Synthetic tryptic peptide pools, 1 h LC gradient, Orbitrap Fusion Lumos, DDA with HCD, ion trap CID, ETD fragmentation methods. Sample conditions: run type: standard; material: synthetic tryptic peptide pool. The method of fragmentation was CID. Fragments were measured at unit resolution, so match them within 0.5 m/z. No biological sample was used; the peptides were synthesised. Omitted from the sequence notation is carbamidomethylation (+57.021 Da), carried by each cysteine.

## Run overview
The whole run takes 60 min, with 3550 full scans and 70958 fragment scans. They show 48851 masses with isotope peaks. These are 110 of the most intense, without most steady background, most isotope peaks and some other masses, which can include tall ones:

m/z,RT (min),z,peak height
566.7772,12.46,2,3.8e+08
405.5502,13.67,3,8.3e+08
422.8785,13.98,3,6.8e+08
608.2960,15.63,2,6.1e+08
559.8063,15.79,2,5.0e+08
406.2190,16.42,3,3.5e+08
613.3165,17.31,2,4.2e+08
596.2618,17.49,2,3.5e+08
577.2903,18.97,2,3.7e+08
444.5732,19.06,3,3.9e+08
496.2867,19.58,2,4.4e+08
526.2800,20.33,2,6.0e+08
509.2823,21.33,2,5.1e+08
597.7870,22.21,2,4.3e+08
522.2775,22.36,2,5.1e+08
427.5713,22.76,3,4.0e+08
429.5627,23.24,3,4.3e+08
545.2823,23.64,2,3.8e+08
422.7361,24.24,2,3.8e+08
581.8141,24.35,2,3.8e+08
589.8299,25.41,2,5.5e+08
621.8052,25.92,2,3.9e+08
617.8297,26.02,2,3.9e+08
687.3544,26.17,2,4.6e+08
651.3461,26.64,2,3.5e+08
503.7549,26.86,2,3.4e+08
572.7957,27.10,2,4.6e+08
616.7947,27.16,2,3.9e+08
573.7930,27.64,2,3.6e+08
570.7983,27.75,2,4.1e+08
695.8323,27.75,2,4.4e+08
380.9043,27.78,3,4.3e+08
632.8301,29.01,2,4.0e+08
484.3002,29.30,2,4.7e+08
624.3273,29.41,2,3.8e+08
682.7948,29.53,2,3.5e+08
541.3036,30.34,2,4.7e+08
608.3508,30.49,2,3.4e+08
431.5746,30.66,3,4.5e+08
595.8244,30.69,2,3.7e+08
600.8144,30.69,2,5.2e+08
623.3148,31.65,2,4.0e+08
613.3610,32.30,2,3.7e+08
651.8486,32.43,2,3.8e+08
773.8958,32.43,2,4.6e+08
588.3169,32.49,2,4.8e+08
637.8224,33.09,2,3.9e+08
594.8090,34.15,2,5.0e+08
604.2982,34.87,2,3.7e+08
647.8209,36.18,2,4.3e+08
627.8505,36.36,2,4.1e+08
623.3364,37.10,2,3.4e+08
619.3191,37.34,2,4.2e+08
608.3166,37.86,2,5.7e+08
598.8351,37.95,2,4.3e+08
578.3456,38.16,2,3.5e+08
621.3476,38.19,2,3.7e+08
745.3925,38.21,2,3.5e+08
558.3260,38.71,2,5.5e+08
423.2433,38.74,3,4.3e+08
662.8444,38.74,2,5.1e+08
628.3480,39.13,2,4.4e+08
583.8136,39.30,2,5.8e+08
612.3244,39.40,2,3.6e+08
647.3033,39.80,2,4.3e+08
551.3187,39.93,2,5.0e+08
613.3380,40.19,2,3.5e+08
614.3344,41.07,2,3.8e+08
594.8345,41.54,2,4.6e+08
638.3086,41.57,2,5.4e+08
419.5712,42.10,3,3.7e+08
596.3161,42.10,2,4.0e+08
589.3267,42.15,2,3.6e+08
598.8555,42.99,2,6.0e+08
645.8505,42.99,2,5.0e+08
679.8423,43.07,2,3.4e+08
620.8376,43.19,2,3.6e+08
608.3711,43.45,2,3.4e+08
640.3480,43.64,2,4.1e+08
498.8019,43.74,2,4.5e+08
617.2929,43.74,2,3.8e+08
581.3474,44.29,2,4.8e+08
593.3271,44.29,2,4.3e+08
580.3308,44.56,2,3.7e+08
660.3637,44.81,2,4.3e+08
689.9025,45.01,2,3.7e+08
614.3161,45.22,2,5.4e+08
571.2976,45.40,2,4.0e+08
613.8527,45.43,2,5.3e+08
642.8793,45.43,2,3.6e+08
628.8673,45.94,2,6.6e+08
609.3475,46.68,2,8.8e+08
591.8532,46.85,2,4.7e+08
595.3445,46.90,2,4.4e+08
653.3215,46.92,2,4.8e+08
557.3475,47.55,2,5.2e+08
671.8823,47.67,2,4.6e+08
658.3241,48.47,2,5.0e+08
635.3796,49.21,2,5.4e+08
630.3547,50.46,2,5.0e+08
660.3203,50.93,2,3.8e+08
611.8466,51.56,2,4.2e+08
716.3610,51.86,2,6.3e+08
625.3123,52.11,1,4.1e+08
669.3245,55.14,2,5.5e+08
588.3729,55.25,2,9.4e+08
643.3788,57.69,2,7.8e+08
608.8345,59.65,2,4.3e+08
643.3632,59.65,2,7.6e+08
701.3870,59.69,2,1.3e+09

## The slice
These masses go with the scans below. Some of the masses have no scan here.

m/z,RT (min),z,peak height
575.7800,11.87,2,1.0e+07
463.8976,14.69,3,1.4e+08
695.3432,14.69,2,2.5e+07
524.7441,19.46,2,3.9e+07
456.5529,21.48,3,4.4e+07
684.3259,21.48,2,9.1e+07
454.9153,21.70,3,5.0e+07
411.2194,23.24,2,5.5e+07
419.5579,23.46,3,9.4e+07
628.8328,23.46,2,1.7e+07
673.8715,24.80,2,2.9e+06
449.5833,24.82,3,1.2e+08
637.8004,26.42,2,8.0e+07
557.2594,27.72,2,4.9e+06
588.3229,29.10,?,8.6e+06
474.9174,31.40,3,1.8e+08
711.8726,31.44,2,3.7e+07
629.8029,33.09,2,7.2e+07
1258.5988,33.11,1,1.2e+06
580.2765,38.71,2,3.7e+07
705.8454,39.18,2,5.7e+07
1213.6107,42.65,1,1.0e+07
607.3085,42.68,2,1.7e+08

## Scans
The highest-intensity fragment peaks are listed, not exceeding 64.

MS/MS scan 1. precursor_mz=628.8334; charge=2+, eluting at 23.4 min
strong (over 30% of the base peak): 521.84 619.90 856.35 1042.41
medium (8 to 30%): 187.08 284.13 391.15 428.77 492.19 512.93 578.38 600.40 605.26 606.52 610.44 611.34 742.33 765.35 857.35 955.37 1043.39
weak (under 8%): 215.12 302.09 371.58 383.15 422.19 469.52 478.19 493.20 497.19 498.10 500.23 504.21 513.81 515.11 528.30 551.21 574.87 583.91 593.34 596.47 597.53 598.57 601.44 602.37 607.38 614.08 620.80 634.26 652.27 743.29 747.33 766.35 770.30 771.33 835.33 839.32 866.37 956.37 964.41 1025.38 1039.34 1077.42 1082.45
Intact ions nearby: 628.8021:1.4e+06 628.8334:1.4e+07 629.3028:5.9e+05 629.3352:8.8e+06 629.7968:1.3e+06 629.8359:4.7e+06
Ions assigned: {"391.15": "y3 +SER", "492.19": "y4 +T", "605.26": "y5 +L", "742.33": "y6 +H", "371.58": "y6(2+)", "856.35": "y7 +N", "428.77": "y7(2+)", "955.37": "y8 +V", "478.19": "y8(2+)", "1042.41": "y9 +S", "521.84": "y9(2+)", "578.38": "y10(2+) +L", "215.12": "b2 +TL", "302.09": "b3 +S", "515.11": "b5 +VN", "652.27": "b6 +H", "765.35": "b7 +L", "866.37": "b8 +T", "1082.45": "b10 +SE", "839.32": "y7-17", "1025.38": "y9-17", "512.93": "y9-18(2+)", "284.13": "b3-18", "383.15": "b4-18", "497.19": "b5-18", "634.26": "b6-18", "747.33": "b7-18", "187.08": "a2", "619.90": "prec-18(2+)", "493.20": "y4 13C", "743.29": "y6 13C", "766.35": "b7 13C", "857.35": "y7 13C", "956.37": "y8 13C", "1043.39": "y9 13C"}
Candidate peptides:
1. TLSVNHLTSER (0.99)

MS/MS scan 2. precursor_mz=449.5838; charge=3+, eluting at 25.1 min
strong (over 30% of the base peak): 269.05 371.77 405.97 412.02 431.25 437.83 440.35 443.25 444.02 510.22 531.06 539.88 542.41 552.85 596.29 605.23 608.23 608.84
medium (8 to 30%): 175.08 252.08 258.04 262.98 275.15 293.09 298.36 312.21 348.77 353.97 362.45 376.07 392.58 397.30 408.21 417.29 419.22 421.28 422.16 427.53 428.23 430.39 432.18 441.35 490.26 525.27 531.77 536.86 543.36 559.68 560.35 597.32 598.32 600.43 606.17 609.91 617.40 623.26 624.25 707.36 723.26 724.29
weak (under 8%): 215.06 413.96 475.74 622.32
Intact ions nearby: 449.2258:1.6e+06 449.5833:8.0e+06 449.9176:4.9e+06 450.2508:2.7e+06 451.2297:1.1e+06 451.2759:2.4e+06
Ions assigned: {"275.15": "y2 +QK", "525.27": "y4 +LH", "596.29": "y5 +A", "724.29": "y6 +Q", "419.22": "y7(2+) +L", "475.74": "y8(2+) +L", "539.88": "y9(2+) +Q", "608.23": "y10(2+) +H", "405.97": "y10(3+)", "269.05": "b2 +MH", "510.22": "b4 +QL", "623.26": "b5 +L", "312.21": "b5(2+)", "376.07": "b6(2+) +Q", "536.86": "b9(2+) +ALH", "258.04": "y2-17", "412.02": "b7(2+) or y3", "597.32": "y5 13C", "624.25": "b5 13C"}
Candidate peptides:
1. MHQLLQALHQK (0.99)

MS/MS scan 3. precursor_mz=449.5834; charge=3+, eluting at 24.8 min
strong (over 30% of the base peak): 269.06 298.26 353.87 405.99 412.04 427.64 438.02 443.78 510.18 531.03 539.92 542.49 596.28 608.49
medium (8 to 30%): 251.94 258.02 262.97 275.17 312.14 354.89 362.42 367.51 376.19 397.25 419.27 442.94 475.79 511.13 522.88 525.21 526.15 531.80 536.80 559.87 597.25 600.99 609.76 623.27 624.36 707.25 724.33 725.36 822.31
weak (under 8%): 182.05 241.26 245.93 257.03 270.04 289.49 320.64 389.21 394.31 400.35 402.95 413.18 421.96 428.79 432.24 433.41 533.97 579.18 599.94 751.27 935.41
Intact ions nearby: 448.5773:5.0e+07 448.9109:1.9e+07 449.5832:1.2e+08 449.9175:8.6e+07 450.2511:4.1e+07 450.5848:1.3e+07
The same precursor as scan 2 and at about the same time. Recurring here: that scan's y4, y5, y6, y7(2+), y8(2+), y9(2+), y10(2+) and y10(3+).
Ions assigned: {"275.17": "y2 +QK", "525.21": "y4 +LH", "596.28": "y5 +A", "724.33": "y6 +Q", "419.27": "y7(2+) +L", "475.79": "y8(2+) +L", "539.92": "y9(2+) +Q", "608.49": "y10(2+) +H", "405.99": "y10(3+)", "269.06": "b2 +MH", "397.25": "b3 +Q", "510.18": "b4 +L", "623.27": "b5 +L", "312.14": "b5(2+)", "751.27": "b6 +Q", "376.19": "b6(2+)", "822.31": "b7 +A", "935.41": "b8 +L", "536.80": "b9(2+) +H", "600.99": "b10(2+) +Q", "257.03": "y2-18", "412.04": "y3 or b7(2+)", "443.78": "prec-18(3+)", "511.13": "b4 13C", "526.15": "y4 13C", "597.25": "y5 13C", "725.36": "y6 13C"}
Candidate peptides:
1. MHQLLQALHQK (0.99)

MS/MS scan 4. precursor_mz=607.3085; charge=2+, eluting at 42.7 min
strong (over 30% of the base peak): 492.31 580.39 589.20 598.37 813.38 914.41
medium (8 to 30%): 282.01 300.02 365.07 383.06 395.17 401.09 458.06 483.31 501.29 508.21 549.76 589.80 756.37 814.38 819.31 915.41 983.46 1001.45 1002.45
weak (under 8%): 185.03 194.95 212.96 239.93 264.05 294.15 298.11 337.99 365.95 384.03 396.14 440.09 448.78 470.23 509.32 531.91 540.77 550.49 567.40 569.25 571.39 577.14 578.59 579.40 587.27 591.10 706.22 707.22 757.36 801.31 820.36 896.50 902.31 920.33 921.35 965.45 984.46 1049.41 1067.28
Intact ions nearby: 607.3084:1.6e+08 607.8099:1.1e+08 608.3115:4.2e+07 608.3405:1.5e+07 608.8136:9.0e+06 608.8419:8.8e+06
Ions assigned: {"294.15": "y2 +FK", "395.17": "y3 +T", "508.21": "y4 +L", "756.37": "y6 +FT", "813.38": "y7 +G", "914.41": "y8 +T", "1001.45": "y9 +S", "501.29": "y9(2+)", "549.76": "y10(2+) +P", "212.96": "b2 +DP", "300.02": "b3 +S", "401.09": "b4 +T", "458.06": "b5 +G", "706.22": "b7 +FT", "819.31": "b8 +L", "920.33": "b9 +T", "983.46": "y9-18", "492.31": "y9-18(2+)", "282.01": "b3-18", "383.06": "b4-18", "440.09": "b5-18", "587.27": "b6-18", "801.31": "b8-18", "902.31": "b9-18", "1049.41": "b10-18", "185.03": "a2", "598.37": "prec-18(2+)", "384.03": "b4-18 13C", "396.14": "y3 13C", "509.32": "y4 13C", "707.22": "b7 13C", "757.36": "y6 13C", "814.38": "y7 13C", "820.36": "b8 13C", "915.41": "y8 13C", "921.35": "b9 13C", "1002.45": "y9 13C"}
Candidate peptides:
1. DPSTGFTLTFK (0.99)

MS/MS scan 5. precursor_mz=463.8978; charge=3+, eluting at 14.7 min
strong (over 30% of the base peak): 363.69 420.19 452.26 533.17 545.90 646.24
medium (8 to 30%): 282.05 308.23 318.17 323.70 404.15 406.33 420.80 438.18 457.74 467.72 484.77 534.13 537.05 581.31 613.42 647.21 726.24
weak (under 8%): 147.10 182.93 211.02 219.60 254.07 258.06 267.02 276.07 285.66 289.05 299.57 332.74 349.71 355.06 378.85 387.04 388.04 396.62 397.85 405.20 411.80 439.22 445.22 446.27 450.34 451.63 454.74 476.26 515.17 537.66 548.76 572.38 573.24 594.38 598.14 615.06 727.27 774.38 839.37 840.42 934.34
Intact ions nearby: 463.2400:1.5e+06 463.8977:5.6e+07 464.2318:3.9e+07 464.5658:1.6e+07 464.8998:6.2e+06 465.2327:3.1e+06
Ions assigned: {"147.10": "y1 +K", "276.07": "y2 +E", "404.15": "y3 +Q", "533.17": "y4 +E", "646.24": "y5 +L", "323.70": "y5(2+)", "774.38": "y6 +Q", "934.34": "y7 +C", "467.72": "y7(2+)", "545.90": "y8(2+) +R", "581.31": "y9(2+) +A", "515.17": "y4-18", "211.02": "b2-18", "282.05": "b3-18", "438.18": "b4-18", "726.24": "b6-18", "363.69": "b6-18(2+)", "839.37": "b7-18", "420.19": "b7-18(2+)", "484.77": "b8-18(2+)", "613.42": "b10-18(2+)", "405.20": "y3 13C", "534.13": "y4 13C", "647.21": "y5 13C"}
Candidate peptides:
1. EVARCQLEQEK (0.99)

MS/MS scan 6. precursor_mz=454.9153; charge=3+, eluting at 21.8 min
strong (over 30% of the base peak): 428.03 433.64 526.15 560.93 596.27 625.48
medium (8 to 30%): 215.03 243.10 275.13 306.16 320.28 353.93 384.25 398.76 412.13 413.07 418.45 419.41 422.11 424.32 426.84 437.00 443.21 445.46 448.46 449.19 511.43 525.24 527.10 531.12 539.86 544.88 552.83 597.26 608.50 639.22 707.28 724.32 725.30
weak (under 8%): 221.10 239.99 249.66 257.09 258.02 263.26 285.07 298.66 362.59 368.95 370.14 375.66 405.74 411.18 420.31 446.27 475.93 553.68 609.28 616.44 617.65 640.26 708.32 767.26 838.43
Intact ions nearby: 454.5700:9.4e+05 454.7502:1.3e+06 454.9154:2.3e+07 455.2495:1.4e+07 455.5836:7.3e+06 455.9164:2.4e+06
Relative to scan 2, the neutral mass is about 15.99 Da heavier. Recurring here: scan 2's y2, y4, y5, y6, y7(2+), y9(2+) and y10(2+). Moved by the same mass, divided by the ion's charge: scan 2's b2 to 285.07, b4 to 526.15, b5 to 639.22, b5(2+) to 320.28, b6(2+) to 384.25.
Ions assigned: {"275.13": "y2 +QK", "412.13": "y3 +H", "525.24": "y4 +L", "596.27": "y5 +A", "298.66": "y5(2+)", "724.32": "y6 +Q", "362.59": "y6(2+)", "419.41": "y7(2+) +L", "539.86": "y9(2+) +QL", "608.50": "y10(2+) +H", "285.07": "b2 +M[Oxidation]H", "526.15": "b4 +QL", "639.22": "b5 +L", "320.28": "b5(2+)", "767.26": "b6 +Q", "384.25": "b6(2+)", "838.43": "b7 +A", "544.88": "b9(2+) +LH", "258.02": "y2-17", "707.28": "y6-17", "527.10": "b4 13C", "597.26": "y5 13C", "640.26": "b5 13C", "708.32": "y6-17 13C", "725.30": "y6 13C"}
Candidate peptides:
1. M[Oxidation]HQLLQALHQK (0.98)

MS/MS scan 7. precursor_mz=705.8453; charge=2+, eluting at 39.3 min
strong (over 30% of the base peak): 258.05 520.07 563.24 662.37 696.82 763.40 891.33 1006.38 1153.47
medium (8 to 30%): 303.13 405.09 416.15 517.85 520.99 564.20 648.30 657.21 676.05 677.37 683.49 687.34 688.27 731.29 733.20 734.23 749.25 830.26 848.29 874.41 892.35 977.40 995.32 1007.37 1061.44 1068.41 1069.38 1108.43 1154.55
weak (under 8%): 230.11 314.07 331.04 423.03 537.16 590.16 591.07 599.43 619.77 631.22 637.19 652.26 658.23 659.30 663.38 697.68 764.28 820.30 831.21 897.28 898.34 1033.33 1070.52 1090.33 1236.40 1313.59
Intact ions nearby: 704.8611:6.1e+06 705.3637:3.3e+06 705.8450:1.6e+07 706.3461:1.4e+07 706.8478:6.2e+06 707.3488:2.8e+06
Ions assigned: {"303.13": "y2 +QR", "416.15": "y3 +L", "563.24": "y4 +F", "662.37": "y5 +V", "763.40": "y6 +T", "891.33": "y7 +Q", "1006.38": "y8 +D", "1153.47": "y9 +F", "1313.59": "y10 +C", "657.21": "y10(2+)", "258.05": "b2 +PC", "405.09": "b3 +F", "520.07": "b4 +D", "749.25": "b6 +QT", "848.29": "b7 +V", "995.32": "b8 +F", "1108.43": "b9 +L", "1236.40": "b10 +Q", "874.41": "y7-17", "631.22": "b5-17", "731.29": "b6-18", "830.26": "b7-18", "977.40": "b8-18", "1090.33": "b9-18", "230.11": "a2", "820.30": "a7", "648.30": "b5 or y10-18(2+)", "696.82": "prec-18(2+)", "520.99": "b4 13C", "564.20": "y4 13C", "663.38": "y5 13C", "764.28": "y6 13C", "892.35": "y7 13C", "1007.37": "y8 13C", "1154.55": "y9 13C"}
Candidate peptides:
1. PCFDQTVFLQR (0.99)

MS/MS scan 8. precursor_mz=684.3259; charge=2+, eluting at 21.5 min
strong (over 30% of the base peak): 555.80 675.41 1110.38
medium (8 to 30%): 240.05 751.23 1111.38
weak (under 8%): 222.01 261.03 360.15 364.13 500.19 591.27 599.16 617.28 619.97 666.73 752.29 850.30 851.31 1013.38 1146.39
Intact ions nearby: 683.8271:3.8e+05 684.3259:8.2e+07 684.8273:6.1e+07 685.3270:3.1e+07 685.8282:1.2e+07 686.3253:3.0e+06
Ions assigned: {"364.13": "y3 +CGK", "591.27": "y5 +NL", "751.23": "y6 +C", "850.30": "y7 +V", "1013.38": "y8 +Y", "1110.38": "y9 +P", "555.80": "y9(2+)", "619.97": "y10(2+) +K", "617.28": "b5", "240.05": "b2-18", "500.19": "b4-18", "599.16": "b5-18", "675.41": "prec-18(2+)", "752.29": "y6 13C", "851.31": "y7 13C", "1111.38": "y9 13C"}
Candidate peptides:
1. EKPYVCNLCGK (0.95)
2. EKPYVCNICGK (0.05)
These differ only by I and L, which have the same mass.

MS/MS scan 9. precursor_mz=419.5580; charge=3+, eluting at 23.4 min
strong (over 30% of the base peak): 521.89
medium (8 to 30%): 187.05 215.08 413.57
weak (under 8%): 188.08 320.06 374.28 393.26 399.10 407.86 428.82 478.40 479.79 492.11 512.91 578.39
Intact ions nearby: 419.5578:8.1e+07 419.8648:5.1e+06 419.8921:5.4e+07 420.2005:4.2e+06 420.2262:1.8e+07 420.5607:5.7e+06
The same neutral mass as scan 1, in a different charge state and at about the same time. Recurring here: scan 1's b2, y8(2+) and y9(2+).
Ions assigned: {"478.40": "y8(2+)", "521.89": "y9(2+) +S", "215.08": "b2 +TL", "512.91": "y9-18(2+)", "187.05": "a2", "413.57": "prec-18(3+)"}
Candidate peptides:
1. TLSVNHLTSER (0.99)

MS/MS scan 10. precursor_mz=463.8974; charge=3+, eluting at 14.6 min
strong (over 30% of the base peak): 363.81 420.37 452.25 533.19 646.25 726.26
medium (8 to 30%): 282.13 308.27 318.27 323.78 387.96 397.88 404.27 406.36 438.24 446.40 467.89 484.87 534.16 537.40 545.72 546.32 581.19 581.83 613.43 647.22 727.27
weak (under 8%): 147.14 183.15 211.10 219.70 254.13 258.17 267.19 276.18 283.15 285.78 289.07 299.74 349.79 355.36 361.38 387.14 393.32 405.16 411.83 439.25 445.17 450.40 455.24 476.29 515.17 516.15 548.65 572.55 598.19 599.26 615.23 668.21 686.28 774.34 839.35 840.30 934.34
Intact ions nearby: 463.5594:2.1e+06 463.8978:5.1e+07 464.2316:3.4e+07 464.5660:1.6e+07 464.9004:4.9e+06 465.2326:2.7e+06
Same precursor as scan 5 and at about the same time. Shared peaks include scan 5's y4, y5, y5(2+), y6, y7, y7(2+), y8(2+) and y9(2+).
Ions assigned: {"147.14": "y1 +K", "276.18": "y2 +E", "404.27": "y3 +Q", "533.19": "y4 +E", "646.25": "y5 +L", "323.78": "y5(2+)", "774.34": "y6 +Q", "934.34": "y7 +C", "467.89": "y7(2+)", "545.72": "y8(2+) +R", "581.19": "y9(2+) +A", "387.14": "y3-17", "515.17": "y4-18", "211.10": "b2-18", "282.13": "b3-18", "438.24": "b4-18", "598.19": "b5-18", "726.26": "b6-18", "363.81": "b6-18(2+)", "839.35": "b7-18", "420.37": "b7-18(2+)", "484.87": "b8-18(2+)", "613.43": "b10-18(2+)", "387.96": "y6(2+) or y9(3+)", "405.16": "y3 13C", "534.16": "y4 13C", "647.22": "y5 13C", "727.27": "b6-18 13C"}
Candidate peptides:
1. EVARCQLEQEK (0.99)

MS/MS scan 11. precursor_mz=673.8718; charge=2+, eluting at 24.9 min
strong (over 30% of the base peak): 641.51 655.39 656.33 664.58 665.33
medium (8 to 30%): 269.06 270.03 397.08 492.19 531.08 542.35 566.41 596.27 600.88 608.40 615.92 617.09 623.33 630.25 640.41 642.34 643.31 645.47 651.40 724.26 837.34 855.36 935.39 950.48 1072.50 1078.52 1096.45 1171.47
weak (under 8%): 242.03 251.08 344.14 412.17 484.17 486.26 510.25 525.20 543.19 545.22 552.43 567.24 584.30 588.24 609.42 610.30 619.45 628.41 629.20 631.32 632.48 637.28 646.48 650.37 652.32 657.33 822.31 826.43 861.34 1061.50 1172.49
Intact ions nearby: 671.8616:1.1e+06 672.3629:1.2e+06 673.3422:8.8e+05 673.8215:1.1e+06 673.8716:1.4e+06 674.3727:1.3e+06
Same neutral mass as scan 2, in a different charge state and at about the same time. Shared peaks include that scan's b2, b4, b5, y4, y5, y6 and y10(2+).
Ions assigned: {"412.17": "y3 +HQK", "525.20": "y4 +L", "596.27": "y5 +A", "724.26": "y6 +Q", "837.34": "y7 +L", "950.48": "y8 +L", "1078.52": "y9 +Q", "608.40": "y10(2+) +H", "269.06": "b2 +MH", "397.08": "b3 +Q", "510.25": "b4 +L", "623.33": "b5 +L", "822.31": "b7 +QA", "935.39": "b8 +L", "1072.50": "b9 +H", "600.88": "b10(2+) +Q", "1061.50": "y9-17", "251.08": "b2-18", "492.19": "b4-18", "664.58": "prec-18(2+)"}
Candidate peptides:
1. MHQLLQALHQK (0.99)

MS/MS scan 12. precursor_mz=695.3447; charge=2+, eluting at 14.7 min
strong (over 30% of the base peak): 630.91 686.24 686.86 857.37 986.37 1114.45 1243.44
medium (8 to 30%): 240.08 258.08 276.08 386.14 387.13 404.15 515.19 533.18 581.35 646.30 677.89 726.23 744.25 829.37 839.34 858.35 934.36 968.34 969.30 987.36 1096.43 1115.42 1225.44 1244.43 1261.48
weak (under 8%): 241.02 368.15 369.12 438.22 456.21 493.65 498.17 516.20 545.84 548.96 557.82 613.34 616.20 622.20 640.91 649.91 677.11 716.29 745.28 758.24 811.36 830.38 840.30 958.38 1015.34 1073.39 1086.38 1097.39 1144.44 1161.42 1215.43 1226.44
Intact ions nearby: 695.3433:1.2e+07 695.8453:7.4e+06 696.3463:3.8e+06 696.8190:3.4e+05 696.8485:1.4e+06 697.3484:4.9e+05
Same neutral mass as scan 5, at another charge and at about the same time. Shared peaks include that scan's y2, y3, y4, y5, y7, y8(2+) and y9(2+).
Ions assigned: {"276.08": "y2 +EK", "404.15": "y3 +Q", "533.18": "y4 +E", "646.30": "y5 +L", "934.36": "y7 +CQ", "545.84": "y8(2+) +R", "1161.42": "y9 +A", "581.35": "y9(2+)", "630.91": "y10(2+) +V", "456.21": "b4", "616.20": "b5 +C", "744.25": "b6 +Q", "857.37": "b7 +L", "986.37": "b8 +E", "1114.45": "b9 +Q", "1243.44": "b10 +E", "258.08": "y2-18", "386.14": "y3-18", "387.13": "y3-17", "515.19": "y4-18", "1073.39": "y8-17", "1144.44": "y9-17", "438.22": "b4-18", "726.23": "b6-18", "839.34": "b7-18", "968.34": "b8-18", "1096.43": "b9-18", "1225.44": "b10-18", "716.29": "a6", "829.37": "a7", "958.38": "a8", "1086.38": "a9", "1215.43": "a10", "686.24": "prec-18(2+)", "745.28": "b6 13C", "858.35": "b7 13C", "969.30": "b8-18 13C", "987.36": "b8 13C", "1115.42": "b9 13C", "1244.43": "b10 13C"}
Candidate peptides:
1. EVARCQLEQEK (0.99)

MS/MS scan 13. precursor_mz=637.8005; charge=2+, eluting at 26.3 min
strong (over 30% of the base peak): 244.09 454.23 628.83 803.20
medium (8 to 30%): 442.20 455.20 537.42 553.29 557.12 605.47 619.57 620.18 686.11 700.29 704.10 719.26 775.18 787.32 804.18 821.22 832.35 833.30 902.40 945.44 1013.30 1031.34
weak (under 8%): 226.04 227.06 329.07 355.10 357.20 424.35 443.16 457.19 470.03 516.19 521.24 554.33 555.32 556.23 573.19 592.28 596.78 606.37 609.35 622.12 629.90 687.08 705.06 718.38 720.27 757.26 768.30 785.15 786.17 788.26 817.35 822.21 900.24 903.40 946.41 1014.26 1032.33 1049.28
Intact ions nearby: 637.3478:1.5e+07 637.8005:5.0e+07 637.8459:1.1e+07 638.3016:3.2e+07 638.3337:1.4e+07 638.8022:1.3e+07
Ions assigned: {"244.09": "y2 +PK", "357.20": "y3 +L", "454.23": "y4 +P", "553.29": "y5 +V", "700.29": "y6 +M[Oxidation]", "787.32": "y7 +S", "902.40": "y8 +D", "573.19": "y10(2+) +NE", "821.22": "b7", "355.10": "b3-18", "470.03": "b4-18", "557.12": "b5-18", "704.10": "b6-18", "803.20": "b7-18", "900.24": "b8-18", "1013.30": "b9-18", "1031.34": "b9 or y9", "628.83": "prec-18(2+)", "455.20": "y4 13C", "554.33": "y5 13C", "788.26": "y7 13C", "822.21": "b7 13C", "903.40": "y8 13C"}
Candidate peptides:
1. ENEDSM[Oxidation]VPLPK (0.99)

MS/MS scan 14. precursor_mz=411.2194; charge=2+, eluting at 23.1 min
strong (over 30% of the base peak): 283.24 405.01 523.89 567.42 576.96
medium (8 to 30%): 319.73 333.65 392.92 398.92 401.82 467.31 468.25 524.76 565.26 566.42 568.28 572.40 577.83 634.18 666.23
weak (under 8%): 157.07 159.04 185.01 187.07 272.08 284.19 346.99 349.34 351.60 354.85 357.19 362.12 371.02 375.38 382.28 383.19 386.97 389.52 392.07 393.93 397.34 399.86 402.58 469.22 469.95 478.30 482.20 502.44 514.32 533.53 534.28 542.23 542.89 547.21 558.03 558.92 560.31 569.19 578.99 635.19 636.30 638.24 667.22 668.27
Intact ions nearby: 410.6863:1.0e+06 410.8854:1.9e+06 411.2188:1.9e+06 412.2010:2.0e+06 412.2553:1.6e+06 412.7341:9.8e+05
Ions assigned: none made
Candidate peptides: unassigned

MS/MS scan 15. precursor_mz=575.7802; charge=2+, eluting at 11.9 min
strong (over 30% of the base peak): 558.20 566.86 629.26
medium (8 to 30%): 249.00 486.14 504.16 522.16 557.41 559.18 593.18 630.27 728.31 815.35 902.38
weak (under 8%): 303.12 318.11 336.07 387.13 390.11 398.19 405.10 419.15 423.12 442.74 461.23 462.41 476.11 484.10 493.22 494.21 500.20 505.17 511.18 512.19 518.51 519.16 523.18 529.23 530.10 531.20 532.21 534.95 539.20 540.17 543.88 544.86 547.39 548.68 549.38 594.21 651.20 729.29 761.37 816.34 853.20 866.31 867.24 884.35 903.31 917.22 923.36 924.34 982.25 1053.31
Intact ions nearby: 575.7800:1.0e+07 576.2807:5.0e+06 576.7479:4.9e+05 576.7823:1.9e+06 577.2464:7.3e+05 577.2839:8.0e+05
Ions assigned: {"303.12": "y2 +QR", "390.11": "y3 +S", "558.20": "y5 +PA", "629.26": "y6 +A", "728.31": "y7 +V", "815.35": "y8 +S", "902.38": "y9 +S", "249.00": "b2 +M[Oxidation]T", "336.07": "b3 +S", "423.12": "b4 +S", "522.16": "b5 +V", "593.18": "b6 +A", "540.17": "y5-18", "884.35": "y9-18", "405.10": "b4-18", "504.16": "b5-18", "566.86": "prec-18(2+)", "505.17": "b5-18 13C", "523.18": "b5 13C", "559.18": "y5 13C", "594.21": "b6 13C", "630.27": "y6 13C", "729.29": "y7 13C", "816.34": "y8 13C", "903.31": "y9 13C"}
Candidate peptides:
1. M[Oxidation]TSSVAPASQR (0.99)

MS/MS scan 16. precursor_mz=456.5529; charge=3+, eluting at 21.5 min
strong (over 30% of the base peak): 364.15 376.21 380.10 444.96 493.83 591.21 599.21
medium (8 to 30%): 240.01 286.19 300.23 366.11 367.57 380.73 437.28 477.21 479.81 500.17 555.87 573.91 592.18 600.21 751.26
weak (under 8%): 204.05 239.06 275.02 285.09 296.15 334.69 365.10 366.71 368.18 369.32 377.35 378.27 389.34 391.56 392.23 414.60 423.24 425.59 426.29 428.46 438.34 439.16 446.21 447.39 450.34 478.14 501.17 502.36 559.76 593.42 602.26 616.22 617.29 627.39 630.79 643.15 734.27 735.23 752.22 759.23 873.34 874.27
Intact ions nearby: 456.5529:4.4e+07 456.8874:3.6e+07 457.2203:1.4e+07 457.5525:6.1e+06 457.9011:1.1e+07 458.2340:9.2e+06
Same neutral mass as scan 8, at another charge and at about the same time. Recurring here: that scan's y3, y5, y6 and y9(2+).
Ions assigned: {"204.05": "y2 +GK", "364.15": "y3 +C", "477.21": "y4 +L", "239.06": "y4(2+)", "591.21": "y5 +N", "296.15": "y5(2+)", "751.26": "y6 +C", "376.21": "y6(2+)", "425.59": "y7(2+) +V", "555.87": "y9(2+) +PY", "734.27": "y6-17", "240.01": "b2-18", "500.17": "b4-18", "300.23": "b5-18(2+)", "380.10": "b6-18(2+)", "873.34": "b7-18", "437.28": "b7-18(2+)", "493.83": "b8-18(2+)", "573.91": "b9-18(2+)", "367.57": "y6-17(2+) or y6-18(2+)", "365.10": "y3 13C", "478.14": "y4 13C", "592.18": "y5 13C", "735.23": "y6-17 13C", "752.22": "y6 13C", "874.27": "b7-18 13C"}
Candidate peptides:
1. EKPYVCNLCGK (0.95)
2. EKPYVCNICGK (0.05)
These differ only by I and L, which have the same mass.

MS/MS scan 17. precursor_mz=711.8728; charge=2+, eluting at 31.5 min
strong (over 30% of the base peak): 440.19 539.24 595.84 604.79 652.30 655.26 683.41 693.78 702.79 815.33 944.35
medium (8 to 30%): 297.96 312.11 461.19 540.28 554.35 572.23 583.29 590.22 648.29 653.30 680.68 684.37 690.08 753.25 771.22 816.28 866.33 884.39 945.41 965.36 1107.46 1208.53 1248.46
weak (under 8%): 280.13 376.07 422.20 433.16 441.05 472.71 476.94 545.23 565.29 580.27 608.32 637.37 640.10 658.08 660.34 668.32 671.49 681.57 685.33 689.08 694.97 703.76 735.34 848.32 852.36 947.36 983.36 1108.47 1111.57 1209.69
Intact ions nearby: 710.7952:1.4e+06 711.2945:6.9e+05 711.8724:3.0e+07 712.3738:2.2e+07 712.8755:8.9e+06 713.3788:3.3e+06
Ions assigned: {"312.11": "y2 +HR", "440.19": "y3 +Q", "539.24": "y4 +V", "652.30": "y5 +I", "815.33": "y6 +Y", "944.35": "y7 +E", "472.71": "y7(2+)", "1107.46": "y8 +Y", "554.35": "y8(2+)", "1208.53": "y9 +T", "604.79": "y9(2+)", "655.26": "y10(2+) +T", "608.32": "b5", "771.22": "b6 +Y", "884.39": "b7 +I", "983.36": "b8 +V", "1111.57": "b9 +Q", "1248.46": "b10 +H", "422.20": "y3-18", "545.23": "y8-18(2+)", "595.84": "y9-18(2+)", "297.96": "b3-18", "461.19": "b4-18", "590.22": "b5-18", "753.25": "b6-18", "866.33": "b7-18", "965.36": "b8-18", "580.27": "a5", "702.79": "prec-18(2+)", "441.05": "y3 13C", "540.28": "y4 13C", "653.30": "y5 13C", "816.28": "y6 13C", "945.41": "y7 13C", "1108.47": "y8 13C", "1209.69": "y9 13C"}
Candidate peptides:
1. LTTYEYIVQHR (0.99)

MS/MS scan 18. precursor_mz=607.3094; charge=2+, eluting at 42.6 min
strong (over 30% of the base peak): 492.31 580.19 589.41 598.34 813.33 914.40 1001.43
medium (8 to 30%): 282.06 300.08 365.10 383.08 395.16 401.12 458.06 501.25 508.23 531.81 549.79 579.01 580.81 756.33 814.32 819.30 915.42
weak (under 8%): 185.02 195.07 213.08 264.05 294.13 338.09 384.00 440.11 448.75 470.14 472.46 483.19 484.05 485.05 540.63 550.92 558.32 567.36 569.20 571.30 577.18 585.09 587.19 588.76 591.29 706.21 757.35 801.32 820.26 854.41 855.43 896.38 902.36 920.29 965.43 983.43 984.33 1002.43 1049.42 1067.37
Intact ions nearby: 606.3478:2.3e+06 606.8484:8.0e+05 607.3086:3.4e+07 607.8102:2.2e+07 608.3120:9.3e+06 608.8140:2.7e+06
The same precursor as scan 4 and at about the same time. The peaks in common include scan 4's y3, y4, y6, y7, y8, y9, y9(2+) and y10(2+).
Ions assigned: {"294.13": "y2 +FK", "395.16": "y3 +T", "508.23": "y4 +L", "756.33": "y6 +FT", "813.33": "y7 +G", "914.40": "y8 +T", "1001.43": "y9 +S", "501.25": "y9(2+)", "549.79": "y10(2+) +P", "213.08": "b2 +DP", "300.08": "b3 +S", "401.12": "b4 +T", "458.06": "b5 +G", "706.21": "b7 +FT", "819.30": "b8 +L", "920.29": "b9 +T", "1067.37": "b10 +F", "591.29": "y5-18", "896.38": "y8-18", "983.43": "y9-18", "492.31": "y9-18(2+)", "195.07": "b2-18", "282.06": "b3-18", "383.08": "b4-18", "440.11": "b5-18", "587.19": "b6-18", "801.32": "b8-18", "902.36": "b9-18", "1049.42": "b10-18", "185.02": "a2", "598.34": "prec-18(2+)", "384.00": "b4-18 13C", "757.35": "y6 13C", "814.32": "y7 13C", "820.26": "b8 13C", "915.42": "y8 13C", "1002.43": "y9 13C"}
Candidate peptides:
1. DPSTGFTLTFK (0.99)

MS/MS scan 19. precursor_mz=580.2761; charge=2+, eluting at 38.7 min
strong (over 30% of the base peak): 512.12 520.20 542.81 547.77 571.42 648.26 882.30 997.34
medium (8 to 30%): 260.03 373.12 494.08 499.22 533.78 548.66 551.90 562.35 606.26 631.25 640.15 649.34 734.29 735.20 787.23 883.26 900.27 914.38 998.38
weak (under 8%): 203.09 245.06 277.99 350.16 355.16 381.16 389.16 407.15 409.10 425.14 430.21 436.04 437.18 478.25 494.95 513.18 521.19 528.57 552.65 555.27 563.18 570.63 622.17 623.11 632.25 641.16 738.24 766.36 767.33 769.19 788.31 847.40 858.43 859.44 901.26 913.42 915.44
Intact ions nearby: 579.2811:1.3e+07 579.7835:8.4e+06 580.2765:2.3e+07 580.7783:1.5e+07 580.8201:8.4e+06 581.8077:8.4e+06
Ions assigned: {"277.99": "y3 +DSG", "425.14": "y4 +F", "512.12": "y5 +S", "640.15": "y6 +Q", "787.23": "y7 +F", "900.27": "y8 +I", "260.03": "b2 +MK", "373.12": "b3 +I", "520.20": "b4 +F", "648.26": "b5 +Q", "882.30": "b7 +SF", "997.34": "b8 +D", "499.22": "b8(2+)", "542.81": "b9(2+) +S", "407.15": "y4-18", "494.08": "y5-18", "622.17": "y6-18", "769.19": "y7-18", "355.16": "b3-18", "631.25": "b5-17", "571.42": "prec-18(2+)", "494.95": "y5-18 13C", "513.18": "y5 13C", "521.19": "b4 13C", "632.25": "b5-17 13C", "641.16": "y6 13C", "649.34": "b5 13C", "788.31": "y7 13C", "901.26": "y8 13C", "998.38": "b8 13C"}
Candidate peptides:
1. MKIFQSFDSG (0.99)

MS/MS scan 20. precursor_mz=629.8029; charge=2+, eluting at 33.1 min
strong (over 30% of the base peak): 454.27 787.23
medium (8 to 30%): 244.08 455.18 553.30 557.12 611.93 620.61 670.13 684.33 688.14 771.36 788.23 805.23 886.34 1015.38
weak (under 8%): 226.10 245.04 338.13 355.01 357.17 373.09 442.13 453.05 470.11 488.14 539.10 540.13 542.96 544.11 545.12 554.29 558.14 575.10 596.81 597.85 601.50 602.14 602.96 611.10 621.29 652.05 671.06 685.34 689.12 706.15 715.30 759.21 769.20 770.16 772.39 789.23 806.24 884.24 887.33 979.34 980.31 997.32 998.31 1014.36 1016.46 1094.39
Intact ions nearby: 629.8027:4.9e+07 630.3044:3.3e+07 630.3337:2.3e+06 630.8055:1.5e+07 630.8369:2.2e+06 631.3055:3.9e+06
Compared with scan 13, the neutral mass is about 16.00 Da lighter. Recurring here: that scan's y3, y4 and y5. Shifted by that mass: scan 13's b7 to 805.23, y6 to 684.33, y7 to 771.36, y8 to 886.34.
Ions assigned: {"357.17": "y3 +LPK", "454.27": "y4 +P", "553.30": "y5 +V", "684.33": "y6 +M", "771.36": "y7 +S", "886.34": "y8 +D", "373.09": "b3 +ENE", "575.10": "b5 +DS", "706.15": "b6 +M", "805.23": "b7 +V", "355.01": "b3-18", "470.11": "b4-18", "557.12": "b5-18", "688.14": "b6-18", "787.23": "b7-18", "997.32": "b9-18", "244.08": "y2 or b2", "1015.38": "b9 or y9", "620.61": "prec-18(2+)", "455.18": "y4 13C", "554.29": "y5 13C", "685.34": "y6 13C", "772.39": "y7 13C", "806.24": "b7 13C", "887.33": "y8 13C"}
Candidate peptides:
1. ENEDSMVPLPK (0.99)

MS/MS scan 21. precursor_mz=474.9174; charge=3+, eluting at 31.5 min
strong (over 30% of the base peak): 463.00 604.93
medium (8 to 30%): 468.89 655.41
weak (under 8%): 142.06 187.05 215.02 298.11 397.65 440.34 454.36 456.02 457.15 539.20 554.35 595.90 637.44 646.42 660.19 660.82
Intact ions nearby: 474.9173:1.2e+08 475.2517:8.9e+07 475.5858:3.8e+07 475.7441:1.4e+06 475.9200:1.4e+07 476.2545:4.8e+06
Same neutral mass as scan 17, at another charge and at about the same time. The peaks in common include that scan's y3, y4, y8(2+), y9(2+) and y10(2+).
Ions assigned: {"440.34": "y3 +QHR", "539.20": "y4 +V", "554.35": "y8(2+)", "604.93": "y9(2+) +T", "655.41": "y10(2+) +T", "215.02": "b2 +LT", "595.90": "y9-18(2+)", "187.05": "a2", "468.89": "prec-18(3+)"}
Candidate peptides:
1. LTTYEYIVQHR (0.99)

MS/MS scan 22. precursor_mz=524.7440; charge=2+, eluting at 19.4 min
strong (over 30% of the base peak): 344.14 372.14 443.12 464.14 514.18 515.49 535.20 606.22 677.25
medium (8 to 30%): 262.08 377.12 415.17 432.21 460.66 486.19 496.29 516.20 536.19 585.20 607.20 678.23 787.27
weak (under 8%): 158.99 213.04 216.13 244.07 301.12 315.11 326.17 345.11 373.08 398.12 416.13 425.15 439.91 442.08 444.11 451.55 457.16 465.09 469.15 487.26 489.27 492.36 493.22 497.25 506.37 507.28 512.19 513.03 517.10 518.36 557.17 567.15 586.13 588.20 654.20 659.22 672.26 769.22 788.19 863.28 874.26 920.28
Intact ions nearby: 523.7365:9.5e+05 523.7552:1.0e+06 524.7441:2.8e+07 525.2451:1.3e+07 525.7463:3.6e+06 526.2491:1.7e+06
Ions assigned: {"262.08": "y2 +SR", "377.12": "y3 +D", "464.14": "y4 +S", "535.20": "y5 +A", "606.22": "y6 +A", "677.25": "y7 +A", "863.28": "y8 +W", "432.21": "y8(2+)", "920.28": "y9 +G", "460.66": "y9(2+)", "489.27": "y10(2+) +G", "372.14": "b4", "443.12": "b5 +A", "514.18": "b6 +A", "585.20": "b7 +A", "672.26": "b8 +S", "787.27": "b9 +D", "874.26": "b10 +S", "244.07": "y2-18", "588.20": "y6-18", "659.22": "y7-18", "425.15": "b5-18", "496.29": "b6-18", "567.15": "b7-18", "654.20": "b8-18", "769.22": "b9-18", "344.14": "a4", "415.17": "a5", "486.19": "a6", "557.17": "a7", "515.49": "prec-18(2+)", "158.99": "Imm-W", "373.08": "b4 13C", "444.11": "b5 13C", "465.09": "y4 13C", "497.25": "b6-18 13C", "536.19": "y5 13C", "586.13": "b7 13C", "607.20": "y6 13C", "678.23": "y7 13C", "788.19": "b9 13C"}
Candidate peptides:
1. AGGWAAASDSR (0.99)

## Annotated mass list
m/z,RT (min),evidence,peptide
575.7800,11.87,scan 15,M[Oxidation]TSSVAPASQR
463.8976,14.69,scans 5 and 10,EVARCQLEQEK
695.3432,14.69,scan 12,EVARCQLEQEK
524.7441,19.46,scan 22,AGGWAAASDSR
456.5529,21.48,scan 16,EKPYVCNLCGK
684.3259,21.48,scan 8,EKPYVCNLCGK
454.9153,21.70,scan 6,M[Oxidation]HQLLQALHQK
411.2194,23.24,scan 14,not assigned
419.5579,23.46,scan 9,TLSVNHLTSER
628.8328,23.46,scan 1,TLSVNHLTSER
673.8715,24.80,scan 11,MHQLLQALHQK
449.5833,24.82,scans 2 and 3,MHQLLQALHQK
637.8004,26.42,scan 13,ENEDSM[Oxidation]VPLPK
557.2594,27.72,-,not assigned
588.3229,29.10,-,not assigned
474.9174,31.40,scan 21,LTTYEYIVQHR
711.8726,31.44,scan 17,LTTYEYIVQHR
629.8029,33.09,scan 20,ENEDSMVPLPK
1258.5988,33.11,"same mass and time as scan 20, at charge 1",ENEDSMVPLPK
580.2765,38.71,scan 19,MKIFQSFDSG
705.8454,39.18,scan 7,PCFDQTVFLQR
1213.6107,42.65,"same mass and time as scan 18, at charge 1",DPSTGFTLTFK
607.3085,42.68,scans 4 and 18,DPSTGFTLTFK